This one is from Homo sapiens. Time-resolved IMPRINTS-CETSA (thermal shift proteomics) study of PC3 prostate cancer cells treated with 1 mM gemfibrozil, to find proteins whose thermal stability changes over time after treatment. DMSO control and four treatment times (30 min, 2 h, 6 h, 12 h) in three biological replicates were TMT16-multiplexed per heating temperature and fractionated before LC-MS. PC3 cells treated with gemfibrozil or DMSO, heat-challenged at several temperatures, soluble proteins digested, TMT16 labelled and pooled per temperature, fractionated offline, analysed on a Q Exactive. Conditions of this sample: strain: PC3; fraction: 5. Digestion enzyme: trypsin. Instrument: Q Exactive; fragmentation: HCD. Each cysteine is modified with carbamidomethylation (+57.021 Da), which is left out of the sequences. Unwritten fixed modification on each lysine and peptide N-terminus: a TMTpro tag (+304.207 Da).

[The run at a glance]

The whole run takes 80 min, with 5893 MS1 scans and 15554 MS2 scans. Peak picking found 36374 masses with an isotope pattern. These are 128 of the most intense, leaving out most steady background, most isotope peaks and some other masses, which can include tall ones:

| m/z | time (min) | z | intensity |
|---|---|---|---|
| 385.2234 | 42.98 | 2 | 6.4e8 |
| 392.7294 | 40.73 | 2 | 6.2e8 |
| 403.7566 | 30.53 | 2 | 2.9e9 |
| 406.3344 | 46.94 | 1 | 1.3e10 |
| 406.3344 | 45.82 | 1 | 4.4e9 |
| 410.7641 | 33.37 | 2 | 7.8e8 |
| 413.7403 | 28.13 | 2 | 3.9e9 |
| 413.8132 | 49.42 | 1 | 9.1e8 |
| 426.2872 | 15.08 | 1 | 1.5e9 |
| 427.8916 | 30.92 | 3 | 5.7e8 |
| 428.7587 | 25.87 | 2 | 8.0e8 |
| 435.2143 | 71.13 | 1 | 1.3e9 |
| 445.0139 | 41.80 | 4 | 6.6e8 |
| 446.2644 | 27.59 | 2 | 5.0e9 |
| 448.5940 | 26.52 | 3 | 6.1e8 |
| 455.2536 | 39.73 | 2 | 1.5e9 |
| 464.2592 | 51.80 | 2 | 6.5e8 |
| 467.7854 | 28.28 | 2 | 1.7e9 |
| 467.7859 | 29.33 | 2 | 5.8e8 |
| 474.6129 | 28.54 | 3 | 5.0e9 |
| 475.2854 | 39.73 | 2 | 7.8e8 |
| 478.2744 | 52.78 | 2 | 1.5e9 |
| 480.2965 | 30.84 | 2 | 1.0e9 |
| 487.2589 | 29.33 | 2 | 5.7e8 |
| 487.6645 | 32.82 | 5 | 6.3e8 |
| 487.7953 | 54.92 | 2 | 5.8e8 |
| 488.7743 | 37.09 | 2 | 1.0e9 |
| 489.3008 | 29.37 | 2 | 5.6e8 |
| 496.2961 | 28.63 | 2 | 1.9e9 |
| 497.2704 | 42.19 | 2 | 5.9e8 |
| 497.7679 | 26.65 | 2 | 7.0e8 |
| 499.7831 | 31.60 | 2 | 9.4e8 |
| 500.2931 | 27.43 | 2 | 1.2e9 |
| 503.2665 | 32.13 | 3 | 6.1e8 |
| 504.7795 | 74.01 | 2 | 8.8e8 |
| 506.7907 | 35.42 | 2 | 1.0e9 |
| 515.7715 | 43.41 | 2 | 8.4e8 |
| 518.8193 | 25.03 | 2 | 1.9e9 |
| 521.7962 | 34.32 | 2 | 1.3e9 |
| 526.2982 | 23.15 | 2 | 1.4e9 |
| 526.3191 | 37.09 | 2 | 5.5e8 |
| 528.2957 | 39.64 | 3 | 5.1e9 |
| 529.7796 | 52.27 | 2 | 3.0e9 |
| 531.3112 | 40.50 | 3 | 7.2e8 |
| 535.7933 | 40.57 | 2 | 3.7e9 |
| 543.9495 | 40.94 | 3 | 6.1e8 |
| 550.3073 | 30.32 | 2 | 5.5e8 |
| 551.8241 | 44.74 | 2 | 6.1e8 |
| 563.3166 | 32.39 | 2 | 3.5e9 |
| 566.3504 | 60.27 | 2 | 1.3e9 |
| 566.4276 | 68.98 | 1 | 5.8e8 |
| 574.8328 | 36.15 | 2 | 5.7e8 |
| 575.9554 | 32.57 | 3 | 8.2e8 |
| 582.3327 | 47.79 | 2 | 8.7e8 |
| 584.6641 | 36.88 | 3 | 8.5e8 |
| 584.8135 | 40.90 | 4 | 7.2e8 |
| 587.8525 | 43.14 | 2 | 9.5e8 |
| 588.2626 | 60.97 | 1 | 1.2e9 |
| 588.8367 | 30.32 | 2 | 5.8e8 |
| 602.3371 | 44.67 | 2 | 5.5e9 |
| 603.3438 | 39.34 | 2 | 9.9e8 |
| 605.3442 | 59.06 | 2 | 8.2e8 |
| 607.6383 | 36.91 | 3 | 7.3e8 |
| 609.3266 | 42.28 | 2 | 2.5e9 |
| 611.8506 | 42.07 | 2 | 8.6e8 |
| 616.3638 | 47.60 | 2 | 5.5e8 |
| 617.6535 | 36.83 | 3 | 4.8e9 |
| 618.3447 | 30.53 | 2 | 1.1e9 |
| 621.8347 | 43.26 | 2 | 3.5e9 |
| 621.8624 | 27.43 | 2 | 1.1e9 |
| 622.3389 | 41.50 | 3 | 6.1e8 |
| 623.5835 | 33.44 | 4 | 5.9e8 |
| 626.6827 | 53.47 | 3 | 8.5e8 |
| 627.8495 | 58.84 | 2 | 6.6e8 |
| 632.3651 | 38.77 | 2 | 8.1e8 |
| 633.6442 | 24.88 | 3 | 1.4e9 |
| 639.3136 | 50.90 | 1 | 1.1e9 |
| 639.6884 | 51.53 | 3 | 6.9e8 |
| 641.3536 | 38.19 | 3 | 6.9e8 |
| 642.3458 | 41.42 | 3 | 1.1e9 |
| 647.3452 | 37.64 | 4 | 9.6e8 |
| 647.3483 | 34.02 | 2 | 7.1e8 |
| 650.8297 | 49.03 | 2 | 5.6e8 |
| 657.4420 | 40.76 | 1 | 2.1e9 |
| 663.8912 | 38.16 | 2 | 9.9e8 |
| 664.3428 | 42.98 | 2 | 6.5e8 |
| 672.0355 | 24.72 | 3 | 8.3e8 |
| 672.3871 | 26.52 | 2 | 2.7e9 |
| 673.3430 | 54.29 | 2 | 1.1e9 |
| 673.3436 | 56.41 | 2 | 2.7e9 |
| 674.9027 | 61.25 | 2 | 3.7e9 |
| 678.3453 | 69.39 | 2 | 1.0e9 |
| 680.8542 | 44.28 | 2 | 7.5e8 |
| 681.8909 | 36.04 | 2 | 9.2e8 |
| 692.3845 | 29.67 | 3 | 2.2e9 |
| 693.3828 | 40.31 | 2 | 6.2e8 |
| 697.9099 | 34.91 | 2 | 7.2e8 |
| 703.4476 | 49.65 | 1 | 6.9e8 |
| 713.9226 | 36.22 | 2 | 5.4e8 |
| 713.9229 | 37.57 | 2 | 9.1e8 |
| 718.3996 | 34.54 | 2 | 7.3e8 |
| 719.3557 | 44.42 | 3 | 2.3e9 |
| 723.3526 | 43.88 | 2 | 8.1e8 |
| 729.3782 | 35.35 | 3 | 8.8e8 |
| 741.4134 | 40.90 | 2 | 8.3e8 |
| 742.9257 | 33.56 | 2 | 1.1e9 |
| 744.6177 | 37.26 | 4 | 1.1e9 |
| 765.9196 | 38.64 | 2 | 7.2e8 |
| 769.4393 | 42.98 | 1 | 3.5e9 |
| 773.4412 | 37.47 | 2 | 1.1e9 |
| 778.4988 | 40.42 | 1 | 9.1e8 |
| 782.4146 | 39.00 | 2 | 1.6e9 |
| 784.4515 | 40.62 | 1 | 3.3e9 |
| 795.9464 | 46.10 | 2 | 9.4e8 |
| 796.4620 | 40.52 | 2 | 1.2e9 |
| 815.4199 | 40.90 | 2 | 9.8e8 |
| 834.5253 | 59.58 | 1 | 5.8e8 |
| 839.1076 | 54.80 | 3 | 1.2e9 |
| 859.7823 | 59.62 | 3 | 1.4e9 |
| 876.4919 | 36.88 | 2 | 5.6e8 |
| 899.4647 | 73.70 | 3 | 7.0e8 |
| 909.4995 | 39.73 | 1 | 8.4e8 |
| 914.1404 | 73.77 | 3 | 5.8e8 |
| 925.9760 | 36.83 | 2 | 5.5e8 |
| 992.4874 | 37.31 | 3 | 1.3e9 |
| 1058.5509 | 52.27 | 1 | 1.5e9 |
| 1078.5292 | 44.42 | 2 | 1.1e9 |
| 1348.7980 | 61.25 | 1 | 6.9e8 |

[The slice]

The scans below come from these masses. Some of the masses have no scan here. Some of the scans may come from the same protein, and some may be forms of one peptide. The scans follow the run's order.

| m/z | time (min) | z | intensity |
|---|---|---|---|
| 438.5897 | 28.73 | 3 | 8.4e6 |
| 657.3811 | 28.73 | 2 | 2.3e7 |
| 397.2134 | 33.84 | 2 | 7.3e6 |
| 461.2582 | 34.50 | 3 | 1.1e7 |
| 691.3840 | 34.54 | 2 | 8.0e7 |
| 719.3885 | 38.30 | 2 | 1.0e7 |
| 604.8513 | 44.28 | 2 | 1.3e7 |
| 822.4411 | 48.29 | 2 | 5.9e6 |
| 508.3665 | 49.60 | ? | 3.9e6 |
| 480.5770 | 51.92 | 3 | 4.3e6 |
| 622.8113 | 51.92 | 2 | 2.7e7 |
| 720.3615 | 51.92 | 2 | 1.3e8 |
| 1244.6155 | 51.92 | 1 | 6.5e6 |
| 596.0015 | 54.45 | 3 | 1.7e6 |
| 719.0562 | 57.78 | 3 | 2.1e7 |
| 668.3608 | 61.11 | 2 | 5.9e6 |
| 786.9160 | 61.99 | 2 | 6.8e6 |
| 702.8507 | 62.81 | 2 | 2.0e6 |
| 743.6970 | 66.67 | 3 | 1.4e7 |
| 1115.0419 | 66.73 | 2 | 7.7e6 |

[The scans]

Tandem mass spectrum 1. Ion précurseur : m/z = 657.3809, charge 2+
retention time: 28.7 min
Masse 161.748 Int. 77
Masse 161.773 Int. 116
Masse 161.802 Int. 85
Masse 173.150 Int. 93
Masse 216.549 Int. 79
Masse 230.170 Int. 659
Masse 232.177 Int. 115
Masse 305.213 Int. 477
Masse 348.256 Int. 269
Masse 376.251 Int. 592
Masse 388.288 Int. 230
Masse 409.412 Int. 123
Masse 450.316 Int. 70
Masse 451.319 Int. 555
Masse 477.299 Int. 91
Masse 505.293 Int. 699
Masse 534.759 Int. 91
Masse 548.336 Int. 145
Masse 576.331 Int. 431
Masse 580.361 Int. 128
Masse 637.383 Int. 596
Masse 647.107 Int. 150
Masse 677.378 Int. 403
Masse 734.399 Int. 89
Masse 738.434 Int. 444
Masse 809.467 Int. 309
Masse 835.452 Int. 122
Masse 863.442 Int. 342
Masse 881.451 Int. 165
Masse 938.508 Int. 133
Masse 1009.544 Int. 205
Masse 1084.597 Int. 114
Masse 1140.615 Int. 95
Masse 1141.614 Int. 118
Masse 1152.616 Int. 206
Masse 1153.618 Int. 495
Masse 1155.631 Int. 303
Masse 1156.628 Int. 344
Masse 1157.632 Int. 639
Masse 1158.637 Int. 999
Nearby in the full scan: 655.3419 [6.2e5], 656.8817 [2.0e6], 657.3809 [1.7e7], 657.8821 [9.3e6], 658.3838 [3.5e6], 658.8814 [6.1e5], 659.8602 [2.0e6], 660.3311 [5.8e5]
Peak annotations: 451.32 y(1), 580.36 y(2), 637.38 y(3), 738.43 y(4), 809.47 y(5), 938.51 y(6), 376.25 b(1), 505.29 b(2), 576.33 b(3), 677.38 b(4), 734.40 b(5), 863.44 b(6), 348.26 a(1), 477.30 a(2), 548.34 a(3), 835.45 a(6), 305.21 whole tag
Top hit: AEATGEK (secure)
From: High mobility group protein HMGI-C (HMGA2, P52926)

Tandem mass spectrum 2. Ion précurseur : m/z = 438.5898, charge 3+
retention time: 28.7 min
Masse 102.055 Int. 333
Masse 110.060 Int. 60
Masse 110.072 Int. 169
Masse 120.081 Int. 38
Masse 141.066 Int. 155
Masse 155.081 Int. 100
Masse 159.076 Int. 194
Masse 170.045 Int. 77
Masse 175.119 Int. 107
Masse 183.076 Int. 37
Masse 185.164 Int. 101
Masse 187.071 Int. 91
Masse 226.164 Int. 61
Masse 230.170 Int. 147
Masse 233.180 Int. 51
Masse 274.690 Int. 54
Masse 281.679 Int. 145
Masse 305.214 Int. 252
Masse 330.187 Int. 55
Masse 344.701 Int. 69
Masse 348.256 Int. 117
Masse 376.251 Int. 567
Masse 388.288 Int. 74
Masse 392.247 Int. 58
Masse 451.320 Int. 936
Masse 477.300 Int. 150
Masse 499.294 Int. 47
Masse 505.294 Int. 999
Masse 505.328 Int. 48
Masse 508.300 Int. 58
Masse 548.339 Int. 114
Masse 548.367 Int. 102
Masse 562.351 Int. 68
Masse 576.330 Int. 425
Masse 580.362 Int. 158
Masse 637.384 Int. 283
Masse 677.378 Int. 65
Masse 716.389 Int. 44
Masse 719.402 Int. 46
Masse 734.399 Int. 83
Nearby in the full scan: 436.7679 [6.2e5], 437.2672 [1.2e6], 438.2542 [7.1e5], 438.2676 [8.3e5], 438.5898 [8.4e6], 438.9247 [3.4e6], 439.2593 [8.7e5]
Same neutral mass as scan 1, in a different charge state and at about the same time. The peaks in common include scan 1's b(1), b(2), b(3), b(4), b(5), y(1), y(2) and y(3).
Peak annotations: 451.32 y(1), 226.16 y(1)²⁺, 580.36 y(2), 637.38 y(3), 376.25 b(1), 505.29 b(2), 576.33 b(3), 677.38 b(4), 734.40 b(5), 562.35 y(2)-H2O, 281.68 y(2)-H2O²⁺, 716.39 b(5)-H2O, 348.26 a(1), 477.30 a(2), 548.34 a(3), 141.07 int. TG-H2O, 159.08 int. TG, 187.07 int. GE, 102.06 Imm-E, 305.21 whole tag
Top hit: AEATGEK (secure)
From: High mobility group protein HMGI-C (HMGA2, P52926)

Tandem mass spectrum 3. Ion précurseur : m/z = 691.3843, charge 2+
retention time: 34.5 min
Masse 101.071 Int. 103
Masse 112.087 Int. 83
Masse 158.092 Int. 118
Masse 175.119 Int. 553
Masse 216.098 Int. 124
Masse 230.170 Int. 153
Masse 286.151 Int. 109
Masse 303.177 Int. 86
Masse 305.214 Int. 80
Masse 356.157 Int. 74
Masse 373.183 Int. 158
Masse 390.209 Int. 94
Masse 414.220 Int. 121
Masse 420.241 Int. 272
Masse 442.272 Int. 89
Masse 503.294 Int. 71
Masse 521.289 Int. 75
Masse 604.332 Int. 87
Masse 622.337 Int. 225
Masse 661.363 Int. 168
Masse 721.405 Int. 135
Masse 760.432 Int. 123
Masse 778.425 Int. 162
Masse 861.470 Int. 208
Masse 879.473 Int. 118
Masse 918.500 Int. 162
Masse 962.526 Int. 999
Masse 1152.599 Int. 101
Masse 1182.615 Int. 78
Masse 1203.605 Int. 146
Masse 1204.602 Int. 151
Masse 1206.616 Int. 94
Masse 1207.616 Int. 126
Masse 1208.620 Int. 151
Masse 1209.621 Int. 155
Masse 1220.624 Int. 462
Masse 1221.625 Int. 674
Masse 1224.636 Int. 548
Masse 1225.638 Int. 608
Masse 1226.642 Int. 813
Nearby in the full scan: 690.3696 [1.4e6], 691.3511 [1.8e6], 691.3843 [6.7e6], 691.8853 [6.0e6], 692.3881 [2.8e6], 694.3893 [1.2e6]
Peak annotations: 175.12 y(1), 303.18 y(2), 390.21 y(3), 503.29 y(4), 661.36 y(6), 760.43 y(7), 861.47 y(8), 962.53 y(9), 420.24 b(1), 521.29 b(2), 622.34 b(3), 721.41 b(4), 778.43 b(5), 879.47 b(6), 158.09 y(1)-NH3, 286.15 y(2)-NH3, 373.18 y(3)-NH3, 216.10 int. SQ, 101.07 Imm-Q, 112.09 Imm-R-NH3, 305.21 whole tag
Top hit: DTTVGTLSQR (secure)
From: 26S proteasome non-ATPase regulatory subunit 7 (PSMD7, P51665)

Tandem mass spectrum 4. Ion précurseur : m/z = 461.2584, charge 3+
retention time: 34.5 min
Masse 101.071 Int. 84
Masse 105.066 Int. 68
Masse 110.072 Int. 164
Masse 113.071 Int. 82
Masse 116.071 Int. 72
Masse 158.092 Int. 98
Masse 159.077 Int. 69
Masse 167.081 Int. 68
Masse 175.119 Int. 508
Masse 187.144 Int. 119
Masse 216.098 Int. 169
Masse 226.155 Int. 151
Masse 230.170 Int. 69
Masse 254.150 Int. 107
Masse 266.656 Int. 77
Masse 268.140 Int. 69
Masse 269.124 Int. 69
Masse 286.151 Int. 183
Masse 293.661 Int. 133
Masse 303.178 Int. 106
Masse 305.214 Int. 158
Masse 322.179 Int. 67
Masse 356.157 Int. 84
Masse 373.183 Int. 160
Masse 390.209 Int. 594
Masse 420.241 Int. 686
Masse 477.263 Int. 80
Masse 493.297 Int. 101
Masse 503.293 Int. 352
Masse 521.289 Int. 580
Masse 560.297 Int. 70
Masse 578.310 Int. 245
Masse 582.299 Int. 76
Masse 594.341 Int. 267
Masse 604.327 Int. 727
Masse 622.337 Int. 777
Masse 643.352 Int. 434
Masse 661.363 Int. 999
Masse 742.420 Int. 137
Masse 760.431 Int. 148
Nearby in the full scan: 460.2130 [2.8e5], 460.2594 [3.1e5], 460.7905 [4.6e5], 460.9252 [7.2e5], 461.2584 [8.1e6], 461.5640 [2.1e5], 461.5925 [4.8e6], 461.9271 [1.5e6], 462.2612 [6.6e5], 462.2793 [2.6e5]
The same neutral mass as scan 3, in a different charge state and at about the same time. Shared peaks include that scan's b(2), b(3), y(1), y(2), y(3), y(4), y(6) and y(7).
Peak annotations: 175.12 y(1), 303.18 y(2), 390.21 y(3), 503.29 y(4), 661.36 y(6), 760.43 y(7), 254.15 y(7)³⁺, 420.24 b(1), 521.29 b(2), 622.34 b(3), 158.09 y(1)-NH3, 286.15 y(2)-NH3, 373.18 y(3)-NH3, 643.35 y(6)-H2O, 322.18 y(6)-H2O²⁺, 742.42 y(7)-H2O, 604.33 b(3)-H2O, 493.30 a(2), 594.34 a(3), 159.08 int. GT, 216.10 int. SQ, 101.07 Imm-Q, 305.21 whole tag
Top hit: DTTVGTLSQR (secure)
From: 26S proteasome non-ATPase regulatory subunit 7 (PSMD7, P51665)

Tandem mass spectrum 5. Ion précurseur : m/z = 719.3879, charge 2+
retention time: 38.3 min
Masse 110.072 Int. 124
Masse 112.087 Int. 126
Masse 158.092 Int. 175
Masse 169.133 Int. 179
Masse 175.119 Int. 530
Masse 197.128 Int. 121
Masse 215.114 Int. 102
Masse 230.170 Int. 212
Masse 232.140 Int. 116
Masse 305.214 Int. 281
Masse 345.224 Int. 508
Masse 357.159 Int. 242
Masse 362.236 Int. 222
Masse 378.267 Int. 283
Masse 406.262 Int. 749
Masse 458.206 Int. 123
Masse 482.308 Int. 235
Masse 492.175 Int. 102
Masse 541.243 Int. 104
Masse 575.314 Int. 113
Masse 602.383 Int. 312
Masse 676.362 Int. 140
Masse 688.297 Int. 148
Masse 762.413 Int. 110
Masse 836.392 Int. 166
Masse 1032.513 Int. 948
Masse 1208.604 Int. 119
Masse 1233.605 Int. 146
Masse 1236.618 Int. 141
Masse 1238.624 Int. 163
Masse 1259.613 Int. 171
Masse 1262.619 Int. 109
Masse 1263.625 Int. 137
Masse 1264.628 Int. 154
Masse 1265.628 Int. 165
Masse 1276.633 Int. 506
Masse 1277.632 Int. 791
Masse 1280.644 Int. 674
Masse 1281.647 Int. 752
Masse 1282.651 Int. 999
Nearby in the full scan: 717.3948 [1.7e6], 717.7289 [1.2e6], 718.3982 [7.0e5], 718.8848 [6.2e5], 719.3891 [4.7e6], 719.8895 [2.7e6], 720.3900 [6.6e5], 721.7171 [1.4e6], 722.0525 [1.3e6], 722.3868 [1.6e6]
Peak annotations: 175.12 y(1), 232.14 y(2), 345.22 y(3), 575.31 y(5), 676.36 y(6), 836.39 y(7), 1032.51 y(9), 406.26 b(1), 602.38 b(3), 762.41 b(4), 158.09 y(1)-NH3, 215.11 y(2)-NH3, 378.27 a(1), 357.16 int. PVC, 458.21 int. PVCT, 492.18 int. CTTE, 688.30 int. PVCTTE, 112.09 Imm-R-NH3, 305.21 whole tag
Top hit: TPVCTTELGR (secure)
From: Peroxiredoxin-6 (PRDX6, P30041)

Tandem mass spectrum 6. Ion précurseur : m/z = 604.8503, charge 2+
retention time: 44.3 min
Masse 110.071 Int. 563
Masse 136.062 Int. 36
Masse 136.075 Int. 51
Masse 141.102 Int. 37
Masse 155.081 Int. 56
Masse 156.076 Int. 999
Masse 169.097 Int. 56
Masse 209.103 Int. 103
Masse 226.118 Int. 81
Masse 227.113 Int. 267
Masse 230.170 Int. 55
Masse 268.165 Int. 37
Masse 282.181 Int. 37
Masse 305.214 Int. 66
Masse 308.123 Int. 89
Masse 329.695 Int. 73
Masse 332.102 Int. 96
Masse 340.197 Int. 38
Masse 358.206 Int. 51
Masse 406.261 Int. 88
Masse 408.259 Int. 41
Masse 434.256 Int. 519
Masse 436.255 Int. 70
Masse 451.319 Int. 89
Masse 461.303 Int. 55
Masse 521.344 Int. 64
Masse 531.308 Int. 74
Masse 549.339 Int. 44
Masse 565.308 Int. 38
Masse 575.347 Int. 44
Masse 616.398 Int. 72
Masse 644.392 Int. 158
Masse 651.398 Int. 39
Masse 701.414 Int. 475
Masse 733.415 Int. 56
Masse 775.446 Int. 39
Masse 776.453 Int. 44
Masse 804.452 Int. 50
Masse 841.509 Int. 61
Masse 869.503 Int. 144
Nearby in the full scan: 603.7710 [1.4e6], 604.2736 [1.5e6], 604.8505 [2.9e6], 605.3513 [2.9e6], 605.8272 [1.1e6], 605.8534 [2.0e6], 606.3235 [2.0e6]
Peak annotations: 156.08 y(1), 227.11 y(2), 340.20 y(3), 565.31 y(6), 775.45 y(8), 434.26 b(1), 531.31 b(2), 644.39 b(3), 701.41 b(4), 869.50 b(6), 209.10 y(2)-H2O, 406.26 a(1), 616.40 a(3), 841.51 a(6), 141.10 int. PA-CO, 155.08 int. GP, 169.10 int. PA, 226.12 int. GPA, 268.17 int. PLG, 282.18 int. PAL, 436.26 int. PLGPA, 549.34 int. PLGPAL, 110.07 Imm-H, 305.21 whole tag
Top hit: EPLGPALAH (secure)
From: Methanethiol oxidase (SELENBP1, Q13228)

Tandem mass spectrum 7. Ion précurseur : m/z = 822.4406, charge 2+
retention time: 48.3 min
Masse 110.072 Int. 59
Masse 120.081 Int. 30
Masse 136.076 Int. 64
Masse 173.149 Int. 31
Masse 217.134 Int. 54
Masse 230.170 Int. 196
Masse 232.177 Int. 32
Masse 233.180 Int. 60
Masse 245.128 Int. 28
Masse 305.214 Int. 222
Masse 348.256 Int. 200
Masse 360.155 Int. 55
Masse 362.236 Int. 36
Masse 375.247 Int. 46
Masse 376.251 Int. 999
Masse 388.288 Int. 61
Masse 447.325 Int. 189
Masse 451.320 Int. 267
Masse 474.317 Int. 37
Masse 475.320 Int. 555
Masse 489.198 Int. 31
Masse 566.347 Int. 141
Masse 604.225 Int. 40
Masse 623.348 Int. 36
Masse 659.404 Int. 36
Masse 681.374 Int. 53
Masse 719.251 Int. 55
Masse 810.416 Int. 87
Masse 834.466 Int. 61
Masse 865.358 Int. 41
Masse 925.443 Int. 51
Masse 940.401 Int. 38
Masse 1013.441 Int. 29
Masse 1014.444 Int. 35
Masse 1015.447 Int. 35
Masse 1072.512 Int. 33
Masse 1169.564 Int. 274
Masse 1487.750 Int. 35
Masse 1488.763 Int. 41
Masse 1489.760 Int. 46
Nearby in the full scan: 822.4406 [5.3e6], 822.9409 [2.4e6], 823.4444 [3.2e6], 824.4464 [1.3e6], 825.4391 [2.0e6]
Peak annotations: 451.32 y(1), 566.35 y(2), 681.37 y(3), 810.42 y(4), 925.44 y(5), 1072.51 y(6), 1169.56 y(7), 376.25 b(1), 475.32 b(2), 834.47 b(5), 348.26 a(1), 447.33 a(2), 217.13 int. PF-CO, 245.13 int. PF, 360.16 int. PFD, 489.20 int. PFDE, 604.23 int. PFDED, 719.25 int. PFDEDD, 120.08 Imm-F, 305.21 whole tag
Top hit: AVPFDEDDK (secure)
From: 26S proteasome non-ATPase regulatory subunit 7 (PSMD7, P51665)

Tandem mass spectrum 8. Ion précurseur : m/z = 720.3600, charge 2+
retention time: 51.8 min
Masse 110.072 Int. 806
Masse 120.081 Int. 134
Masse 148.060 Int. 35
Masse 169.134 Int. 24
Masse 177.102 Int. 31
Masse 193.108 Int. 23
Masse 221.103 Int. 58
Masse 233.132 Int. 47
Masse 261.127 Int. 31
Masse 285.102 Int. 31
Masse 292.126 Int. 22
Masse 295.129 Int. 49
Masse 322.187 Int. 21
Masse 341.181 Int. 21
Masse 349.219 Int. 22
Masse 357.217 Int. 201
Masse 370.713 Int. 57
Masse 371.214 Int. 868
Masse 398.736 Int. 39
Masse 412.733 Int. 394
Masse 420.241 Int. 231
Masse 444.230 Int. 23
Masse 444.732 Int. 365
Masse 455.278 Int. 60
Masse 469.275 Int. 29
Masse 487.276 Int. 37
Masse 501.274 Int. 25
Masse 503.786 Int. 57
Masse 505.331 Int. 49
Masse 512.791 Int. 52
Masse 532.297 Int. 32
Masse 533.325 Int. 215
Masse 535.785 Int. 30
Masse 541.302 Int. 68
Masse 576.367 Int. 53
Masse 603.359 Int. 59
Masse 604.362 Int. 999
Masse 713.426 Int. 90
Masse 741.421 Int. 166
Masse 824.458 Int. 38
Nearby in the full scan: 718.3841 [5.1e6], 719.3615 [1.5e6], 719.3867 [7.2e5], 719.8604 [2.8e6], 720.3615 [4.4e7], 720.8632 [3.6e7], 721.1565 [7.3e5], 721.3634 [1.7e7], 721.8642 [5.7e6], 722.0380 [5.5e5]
Peak annotations: 148.06 y(1), 295.13 y(2), 420.24 b(1), 533.33 b(2), 604.36 b(3), 741.42 b(4), 444.73 b(5)²⁺, 501.27 b(6)²⁺, 824.46 b(5)-CH4SO, 535.79 b(7)-H2O²⁺, 505.33 a(2), 576.37 a(3), 713.43 a(4), 233.13 int. M[Oxidation]I-CO, 261.13 int. M[Oxidation]I, 285.10 int. HM[Oxidation], 292.13 int. SGF, 322.19 int. IAH, 110.07 Imm-H, 120.08 Imm-F
Top hit: DIAHM[Oxidation]ISGFE (secure)
From: Proteasome subunit beta type-4 (PSMB4, P28070)

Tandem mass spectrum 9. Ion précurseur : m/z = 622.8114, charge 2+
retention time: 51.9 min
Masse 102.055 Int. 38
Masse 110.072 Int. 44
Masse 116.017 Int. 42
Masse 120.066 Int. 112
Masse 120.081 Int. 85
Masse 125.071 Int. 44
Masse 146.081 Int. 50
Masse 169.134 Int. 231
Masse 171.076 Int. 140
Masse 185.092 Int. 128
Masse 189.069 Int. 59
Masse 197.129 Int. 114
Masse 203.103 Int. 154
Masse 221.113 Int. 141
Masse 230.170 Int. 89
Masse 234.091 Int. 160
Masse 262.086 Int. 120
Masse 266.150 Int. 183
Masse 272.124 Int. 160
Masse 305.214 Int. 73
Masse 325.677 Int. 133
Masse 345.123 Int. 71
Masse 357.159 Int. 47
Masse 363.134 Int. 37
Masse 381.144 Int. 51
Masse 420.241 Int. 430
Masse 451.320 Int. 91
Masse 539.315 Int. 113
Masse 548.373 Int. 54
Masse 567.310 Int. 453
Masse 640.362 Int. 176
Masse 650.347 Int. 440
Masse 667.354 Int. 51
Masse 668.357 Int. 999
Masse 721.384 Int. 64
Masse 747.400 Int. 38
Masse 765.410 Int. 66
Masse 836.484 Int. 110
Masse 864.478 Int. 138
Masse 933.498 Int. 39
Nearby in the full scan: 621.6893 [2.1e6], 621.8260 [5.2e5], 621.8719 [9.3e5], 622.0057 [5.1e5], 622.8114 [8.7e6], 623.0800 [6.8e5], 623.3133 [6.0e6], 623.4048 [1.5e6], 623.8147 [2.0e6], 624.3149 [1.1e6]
Peak annotations: 120.07 y(1), 221.11 y(2), 381.14 y(3), 420.24 b(1), 567.31 b(2), 668.36 b(3), 765.41 b(4), 864.48 b(5), 102.06 y(1)-H2O, 203.10 y(2)-H2O, 363.13 y(3)-H2O, 650.35 b(3)-H2O, 747.40 b(4)-H2O, 539.32 a(2), 640.36 a(3), 836.48 a(5), 169.13 int. PV-CO, 197.13 int. PV, 234.09 int. CT-CO, 262.09 int. CT, 357.16 int. PVC, 120.08 Imm-F, 305.21 whole tag
Top hit: DFTPVCTT (secure)
From: Peroxiredoxin-6 (PRDX6, P30041)

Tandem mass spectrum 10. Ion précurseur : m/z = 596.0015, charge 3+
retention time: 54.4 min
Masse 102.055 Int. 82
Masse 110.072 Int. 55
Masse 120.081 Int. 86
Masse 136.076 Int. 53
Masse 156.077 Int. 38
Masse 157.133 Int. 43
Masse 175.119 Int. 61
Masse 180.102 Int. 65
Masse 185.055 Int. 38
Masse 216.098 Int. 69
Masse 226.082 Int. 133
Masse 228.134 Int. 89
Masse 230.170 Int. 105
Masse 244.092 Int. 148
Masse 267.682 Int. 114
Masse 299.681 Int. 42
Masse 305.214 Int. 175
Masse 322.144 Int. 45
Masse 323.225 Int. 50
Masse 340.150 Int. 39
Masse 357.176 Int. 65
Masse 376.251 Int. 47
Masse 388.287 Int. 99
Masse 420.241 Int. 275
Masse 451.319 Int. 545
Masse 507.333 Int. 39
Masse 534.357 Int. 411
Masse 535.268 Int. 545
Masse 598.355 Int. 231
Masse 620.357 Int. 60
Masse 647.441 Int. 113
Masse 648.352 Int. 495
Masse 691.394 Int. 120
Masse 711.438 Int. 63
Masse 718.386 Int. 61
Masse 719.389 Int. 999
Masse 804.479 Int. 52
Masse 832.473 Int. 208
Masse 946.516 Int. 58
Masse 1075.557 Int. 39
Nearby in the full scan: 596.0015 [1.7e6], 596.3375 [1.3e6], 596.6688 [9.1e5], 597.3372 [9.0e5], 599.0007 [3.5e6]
Peak annotations: 451.32 y(1), 598.36 y(2), 299.68 y(2)²⁺, 711.44 y(3), 420.24 b(1), 535.27 b(2), 648.35 b(3), 719.39 b(4), 832.47 b(5), 946.52 b(6), 1075.56 b(7), 534.36 y(2)-CH4SO, 267.68 y(2)-CH4SO²⁺, 647.44 y(3)-CH4SO, 620.36 a(3), 691.39 a(4), 804.48 a(5), 216.10 int. NE-CO, 226.08 int. NE-H2O, 228.13 int. IN, 244.09 int. NE, 357.18 int. INE, 102.06 Imm-E, 305.21 whole tag
Top hit: N[Deamidated]DIAINELM[Oxidation]K (secure)
From: 26S proteasome non-ATPase regulatory subunit 7 (PSMD7, P51665)

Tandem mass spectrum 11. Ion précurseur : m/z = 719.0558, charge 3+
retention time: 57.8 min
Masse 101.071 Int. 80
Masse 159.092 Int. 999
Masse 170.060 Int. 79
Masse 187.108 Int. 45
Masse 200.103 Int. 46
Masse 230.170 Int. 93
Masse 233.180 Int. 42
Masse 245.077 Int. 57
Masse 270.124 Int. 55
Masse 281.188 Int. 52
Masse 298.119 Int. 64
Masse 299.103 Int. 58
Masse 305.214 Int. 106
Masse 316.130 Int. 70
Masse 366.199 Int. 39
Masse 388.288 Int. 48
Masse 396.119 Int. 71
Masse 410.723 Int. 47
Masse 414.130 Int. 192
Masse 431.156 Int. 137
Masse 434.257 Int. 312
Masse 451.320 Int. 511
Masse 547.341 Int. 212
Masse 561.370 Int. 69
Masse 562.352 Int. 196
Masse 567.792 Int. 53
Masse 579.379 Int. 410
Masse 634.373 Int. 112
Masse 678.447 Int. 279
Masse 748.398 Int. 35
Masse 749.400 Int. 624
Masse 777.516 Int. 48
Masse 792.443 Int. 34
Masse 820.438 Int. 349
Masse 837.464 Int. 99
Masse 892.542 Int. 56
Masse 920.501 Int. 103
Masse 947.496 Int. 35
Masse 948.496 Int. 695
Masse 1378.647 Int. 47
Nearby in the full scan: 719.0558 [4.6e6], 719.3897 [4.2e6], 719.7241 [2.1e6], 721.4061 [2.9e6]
Peak annotations: 451.32 y(1), 579.38 y(2), 678.45 y(3), 777.52 y(4), 892.54 y(5), 434.26 b(1), 547.34 b(2), 634.37 b(3), 749.40 b(4), 820.44 b(5), 948.50 b(6), 1378.65 b(9), 561.37 y(2)-H2O, 562.35 y(2)-NH3, 792.44 a(5), 920.50 a(6), 200.10 int. AQ, 245.08 int. ED, 298.12 int. WE-H2O, 316.13 int. WE, 431.16 int. WED, 101.07 Imm-Q, 159.09 Imm-W, 305.21 whole tag
Top hit: EISDAQWEDVVQK (secure)
From: Male-enhanced antigen 1 (MEA1, Q16626)

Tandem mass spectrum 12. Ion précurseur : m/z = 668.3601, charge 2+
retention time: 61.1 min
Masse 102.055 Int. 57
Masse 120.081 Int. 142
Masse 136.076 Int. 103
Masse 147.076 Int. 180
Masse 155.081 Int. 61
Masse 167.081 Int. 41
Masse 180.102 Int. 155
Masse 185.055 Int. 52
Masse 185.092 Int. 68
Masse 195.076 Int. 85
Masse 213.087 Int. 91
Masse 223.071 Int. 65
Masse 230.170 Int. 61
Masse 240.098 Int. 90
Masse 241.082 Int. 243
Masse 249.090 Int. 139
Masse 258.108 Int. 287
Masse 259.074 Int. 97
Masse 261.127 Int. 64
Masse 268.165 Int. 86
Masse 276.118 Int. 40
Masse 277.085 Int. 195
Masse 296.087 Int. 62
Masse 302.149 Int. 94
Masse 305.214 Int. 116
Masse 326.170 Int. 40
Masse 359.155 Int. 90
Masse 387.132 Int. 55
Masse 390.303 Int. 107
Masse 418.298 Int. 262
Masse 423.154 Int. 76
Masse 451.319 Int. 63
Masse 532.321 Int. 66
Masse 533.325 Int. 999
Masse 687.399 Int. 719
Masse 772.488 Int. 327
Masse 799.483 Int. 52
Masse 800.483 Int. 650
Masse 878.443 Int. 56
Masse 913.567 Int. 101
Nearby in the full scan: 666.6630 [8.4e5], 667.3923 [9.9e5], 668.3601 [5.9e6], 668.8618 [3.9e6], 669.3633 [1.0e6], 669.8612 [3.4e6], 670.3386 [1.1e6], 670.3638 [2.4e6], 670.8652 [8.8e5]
Peak annotations: 147.08 y(1), 276.12 y(2), 423.15 y(3), 418.30 b(1), 533.33 b(2), 687.40 b(4), 800.48 b(5), 913.57 b(6), 258.11 y(2)-H2O, 359.16 y(3)-CH4SO, 390.30 a(1), 772.49 a(5), 155.08 int. PG, 185.09 int. DP-CO, 213.09 int. DP, 249.09 int. M[Oxidation]E-CO, 259.07 int. M[Oxidation]E-H2O, 261.13 int. IM[Oxidation], 268.17 int. PGL, 277.09 int. M[Oxidation]E, 102.06 Imm-E, 305.21 whole tag
Top hit: LDPGLIM[Oxidation]EQ (secure)
From: Mitochondrial import inner membrane translocase subunit Tim13 (TIMM13, Q9Y5L4)

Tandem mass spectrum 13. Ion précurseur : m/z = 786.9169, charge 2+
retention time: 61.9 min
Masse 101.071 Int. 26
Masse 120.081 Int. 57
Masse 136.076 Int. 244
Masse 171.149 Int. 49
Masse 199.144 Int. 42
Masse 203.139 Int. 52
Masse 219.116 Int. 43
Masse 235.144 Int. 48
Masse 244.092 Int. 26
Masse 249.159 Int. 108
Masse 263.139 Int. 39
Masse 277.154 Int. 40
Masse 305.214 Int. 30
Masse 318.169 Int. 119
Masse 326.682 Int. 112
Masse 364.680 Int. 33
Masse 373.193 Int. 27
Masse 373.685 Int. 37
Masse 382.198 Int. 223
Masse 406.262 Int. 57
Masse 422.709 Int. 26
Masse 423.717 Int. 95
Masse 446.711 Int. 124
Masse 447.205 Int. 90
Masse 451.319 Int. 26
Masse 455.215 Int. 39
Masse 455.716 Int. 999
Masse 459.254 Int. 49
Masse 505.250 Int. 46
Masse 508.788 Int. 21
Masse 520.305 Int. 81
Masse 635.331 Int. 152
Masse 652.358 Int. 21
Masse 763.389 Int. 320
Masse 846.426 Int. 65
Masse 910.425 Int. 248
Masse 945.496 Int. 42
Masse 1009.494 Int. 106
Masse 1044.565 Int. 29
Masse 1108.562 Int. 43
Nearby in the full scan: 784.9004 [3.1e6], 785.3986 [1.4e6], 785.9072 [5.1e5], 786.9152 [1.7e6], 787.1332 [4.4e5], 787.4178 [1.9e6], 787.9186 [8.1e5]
Peak annotations: 203.14 y(2), 406.26 b(1), 520.31 b(2), 635.33 b(3), 763.39 b(4), 910.43 b(5), 1009.49 b(6), 1108.56 b(7), 846.43 b(5)-CH4SO, 945.50 b(6)-CH4SO, 1044.57 b(7)-CH4SO, 101.07 Imm-Q, 136.08 Imm-Y, 305.21 whole tag
Top hit: TNDQM[Oxidation]VVVYLA (secure)
From: 26S proteasome non-ATPase regulatory subunit 7 (PSMD7, P51665)

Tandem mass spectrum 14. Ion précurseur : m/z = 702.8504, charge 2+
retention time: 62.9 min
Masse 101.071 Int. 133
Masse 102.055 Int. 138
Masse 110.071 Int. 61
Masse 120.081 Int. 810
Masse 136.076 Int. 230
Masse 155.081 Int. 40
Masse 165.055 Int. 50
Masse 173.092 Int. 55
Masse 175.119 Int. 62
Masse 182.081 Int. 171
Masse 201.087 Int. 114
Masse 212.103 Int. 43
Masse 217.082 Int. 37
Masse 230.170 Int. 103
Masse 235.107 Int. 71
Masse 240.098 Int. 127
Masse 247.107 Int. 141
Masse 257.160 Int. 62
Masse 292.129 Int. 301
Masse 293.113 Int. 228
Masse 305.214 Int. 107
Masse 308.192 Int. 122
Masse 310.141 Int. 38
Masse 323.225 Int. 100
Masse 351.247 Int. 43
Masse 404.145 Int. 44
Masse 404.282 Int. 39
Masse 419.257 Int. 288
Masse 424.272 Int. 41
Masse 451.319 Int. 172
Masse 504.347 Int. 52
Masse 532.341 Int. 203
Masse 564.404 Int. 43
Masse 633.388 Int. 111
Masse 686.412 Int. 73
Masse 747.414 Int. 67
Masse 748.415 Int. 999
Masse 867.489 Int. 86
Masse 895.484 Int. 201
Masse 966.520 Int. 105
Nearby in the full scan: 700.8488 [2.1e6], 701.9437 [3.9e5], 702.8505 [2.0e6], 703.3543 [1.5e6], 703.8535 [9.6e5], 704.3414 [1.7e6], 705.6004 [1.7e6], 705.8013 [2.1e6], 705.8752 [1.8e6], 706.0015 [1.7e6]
Peak annotations: 182.08 y(1), 310.14 y(2), 419.26 b(1), 532.34 b(2), 633.39 b(3), 748.42 b(4), 895.48 b(5), 966.52 b(6), 292.13 y(2)-H2O, 293.11 y(2)-NH3, 504.35 a(2), 867.49 a(5), 173.09 int. AE-CO, 201.09 int. AE, 217.08 int. TD, 101.07 Imm-Q, 102.06 Imm-E, 120.08 Imm-F, 136.08 Imm-Y, 305.21 whole tag
Top hit: NLTDFAEQY (secure)
From: Apolipoprotein B-100 (APOB, P04114)

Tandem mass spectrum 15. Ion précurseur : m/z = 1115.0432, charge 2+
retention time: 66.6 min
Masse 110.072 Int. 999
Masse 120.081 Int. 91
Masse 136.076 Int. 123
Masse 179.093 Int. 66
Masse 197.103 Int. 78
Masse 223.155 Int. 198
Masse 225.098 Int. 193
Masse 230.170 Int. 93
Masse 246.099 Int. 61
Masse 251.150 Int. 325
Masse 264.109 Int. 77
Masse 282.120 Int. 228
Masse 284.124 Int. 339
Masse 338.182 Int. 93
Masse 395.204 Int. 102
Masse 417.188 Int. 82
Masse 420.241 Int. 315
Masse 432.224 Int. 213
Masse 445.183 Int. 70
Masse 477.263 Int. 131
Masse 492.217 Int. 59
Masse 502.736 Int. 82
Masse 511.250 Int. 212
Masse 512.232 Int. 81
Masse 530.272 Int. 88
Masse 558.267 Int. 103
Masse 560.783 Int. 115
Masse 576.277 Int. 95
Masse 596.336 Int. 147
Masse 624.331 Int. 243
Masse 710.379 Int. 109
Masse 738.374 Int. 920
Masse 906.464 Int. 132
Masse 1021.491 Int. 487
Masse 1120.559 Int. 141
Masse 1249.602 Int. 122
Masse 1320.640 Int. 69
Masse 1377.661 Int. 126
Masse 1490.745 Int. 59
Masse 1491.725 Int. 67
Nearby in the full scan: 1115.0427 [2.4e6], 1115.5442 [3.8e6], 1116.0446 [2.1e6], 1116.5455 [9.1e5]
Peak annotations: 432.22 y(3), 576.28 y(5), 420.24 b(1), 477.26 b(2), 624.33 b(3), 738.37 b(4), 906.46 b(6), 1021.49 b(7), 1120.56 b(8), 1249.60 b(9), 1320.64 b(10), 1377.66 b(11), 1490.75 b(12), 558.27 y(5)-H2O, 596.34 a(3), 710.38 a(4), 197.10 int. SH-CO, 223.16 int. HL-CO, 225.10 int. SH, 251.15 int. HL, 264.11 int. GSH-H2O, 282.12 int. GSH, 284.12 int. PAD, 338.18 int. SHL, 395.20 int. GSHL, 445.18 int. YGSH, 512.23 int. PADVE, 110.07 Imm-H, 120.08 Imm-F, 136.08 Imm-Y
Top hit: DGFNPADVEAGLYGSHLY (secure)
From: Methanethiol oxidase (SELENBP1, Q13228)

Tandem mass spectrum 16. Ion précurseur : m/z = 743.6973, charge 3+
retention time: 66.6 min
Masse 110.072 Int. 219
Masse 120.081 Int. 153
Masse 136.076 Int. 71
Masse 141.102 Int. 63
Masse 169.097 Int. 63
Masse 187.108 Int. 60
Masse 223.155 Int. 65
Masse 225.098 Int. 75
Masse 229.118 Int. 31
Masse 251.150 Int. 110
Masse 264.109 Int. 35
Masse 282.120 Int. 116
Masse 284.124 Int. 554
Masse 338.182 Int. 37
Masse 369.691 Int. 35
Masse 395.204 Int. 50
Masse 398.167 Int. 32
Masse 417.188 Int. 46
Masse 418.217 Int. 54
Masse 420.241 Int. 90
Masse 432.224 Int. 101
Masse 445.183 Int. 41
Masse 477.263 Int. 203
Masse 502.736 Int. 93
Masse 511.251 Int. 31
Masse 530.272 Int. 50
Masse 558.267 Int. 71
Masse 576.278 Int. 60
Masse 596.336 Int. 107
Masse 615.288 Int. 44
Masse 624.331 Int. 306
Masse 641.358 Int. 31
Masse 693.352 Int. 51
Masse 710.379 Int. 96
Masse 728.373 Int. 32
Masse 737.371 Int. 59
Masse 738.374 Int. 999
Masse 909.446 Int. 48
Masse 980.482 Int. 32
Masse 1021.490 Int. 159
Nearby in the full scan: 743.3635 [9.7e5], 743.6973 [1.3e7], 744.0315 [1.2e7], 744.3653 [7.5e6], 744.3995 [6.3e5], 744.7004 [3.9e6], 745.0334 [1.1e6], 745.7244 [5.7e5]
Same neutral mass as scan 15, at another charge and at about the same time. The peaks in common include scan 15's b(1), b(2), b(3), b(4), b(7), y(3) and y(5).
Peak annotations: 432.22 y(3), 576.28 y(5), 909.45 y(8), 980.48 y(9), 420.24 b(1), 477.26 b(2), 624.33 b(3), 738.37 b(4), 1021.49 b(7), 558.27 y(5)-H2O, 596.34 a(3), 710.38 a(4), 141.10 int. PA-CO, 169.10 int. PA, 223.16 int. HL-CO, 225.10 int. SH, 229.12 int. VE, 251.15 int. HL, 264.11 int. GSH-H2O, 282.12 int. GSH, 284.12 int. PAD, 338.18 int. SHL, 395.20 int. GSHL, 398.17 int. NPAD, 445.18 int. YGSH, 110.07 Imm-H, 120.08 Imm-F, 136.08 Imm-Y
Top hit: DGFNPADVEAGLYGSHLY (secure)
From: Methanethiol oxidase (SELENBP1, Q13228)

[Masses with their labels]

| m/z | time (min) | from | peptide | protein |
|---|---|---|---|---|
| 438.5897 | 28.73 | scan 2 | AEATGEK | HMGA2 |
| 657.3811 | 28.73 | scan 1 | AEATGEK | HMGA2 |
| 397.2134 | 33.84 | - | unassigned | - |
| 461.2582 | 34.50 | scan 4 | DTTVGTLSQR | PSMD7 |
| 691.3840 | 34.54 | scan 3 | DTTVGTLSQR | PSMD7 |
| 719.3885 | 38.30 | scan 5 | TPVCTTELGR | PRDX6 |
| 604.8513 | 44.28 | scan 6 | EPLGPALAH | SELENBP1 |
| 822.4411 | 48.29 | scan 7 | AVPFDEDDK | PSMD7 |
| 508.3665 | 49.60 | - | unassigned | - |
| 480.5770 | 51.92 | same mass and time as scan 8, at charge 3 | DIAHM[Oxidation]ISGFE | PSMB4 |
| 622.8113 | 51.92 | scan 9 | DFTPVCTT | PRDX6 |
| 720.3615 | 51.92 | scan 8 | DIAHM[Oxidation]ISGFE | PSMB4 |
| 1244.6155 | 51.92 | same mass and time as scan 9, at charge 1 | DFTPVCTT | PRDX6 |
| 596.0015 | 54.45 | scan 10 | N[Deamidated]DIAINELM[Oxidation]K | PSMD7 |
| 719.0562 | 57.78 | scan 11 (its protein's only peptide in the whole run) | EISDAQWEDVVQK | MEA1 (rests on one peptide) |
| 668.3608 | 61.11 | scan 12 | LDPGLIM[Oxidation]EQ | TIMM13 |
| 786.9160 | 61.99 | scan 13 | TNDQM[Oxidation]VVVYLA | PSMD7 |
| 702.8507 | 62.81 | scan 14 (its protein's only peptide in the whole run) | NLTDFAEQY | APOB (rests on one peptide) |
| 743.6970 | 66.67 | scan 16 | DGFNPADVEAGLYGSHLY | SELENBP1 |
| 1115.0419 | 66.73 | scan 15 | DGFNPADVEAGLYGSHLY | SELENBP1 |

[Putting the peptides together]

- Scans 3, 4, 7, 10 and 13: 4 peptides of 26S proteasome non-ATPase regulatory subunit 7 (PSMD7, P51665). These scans cover residues 55-63, 104-113, 181-190 and 253-263 of its 324 residues.
- Scans 5 and 9: 2 peptides of Peroxiredoxin-6 (PRDX6, P30041). These scans cover residues 42-53 of its 224 residues.
- Scans 6, 15 and 16: 2 peptides of Methanethiol oxidase (SELENBP1, Q13228). These scans cover residues 212-229 and 449-457 of its 472 residues.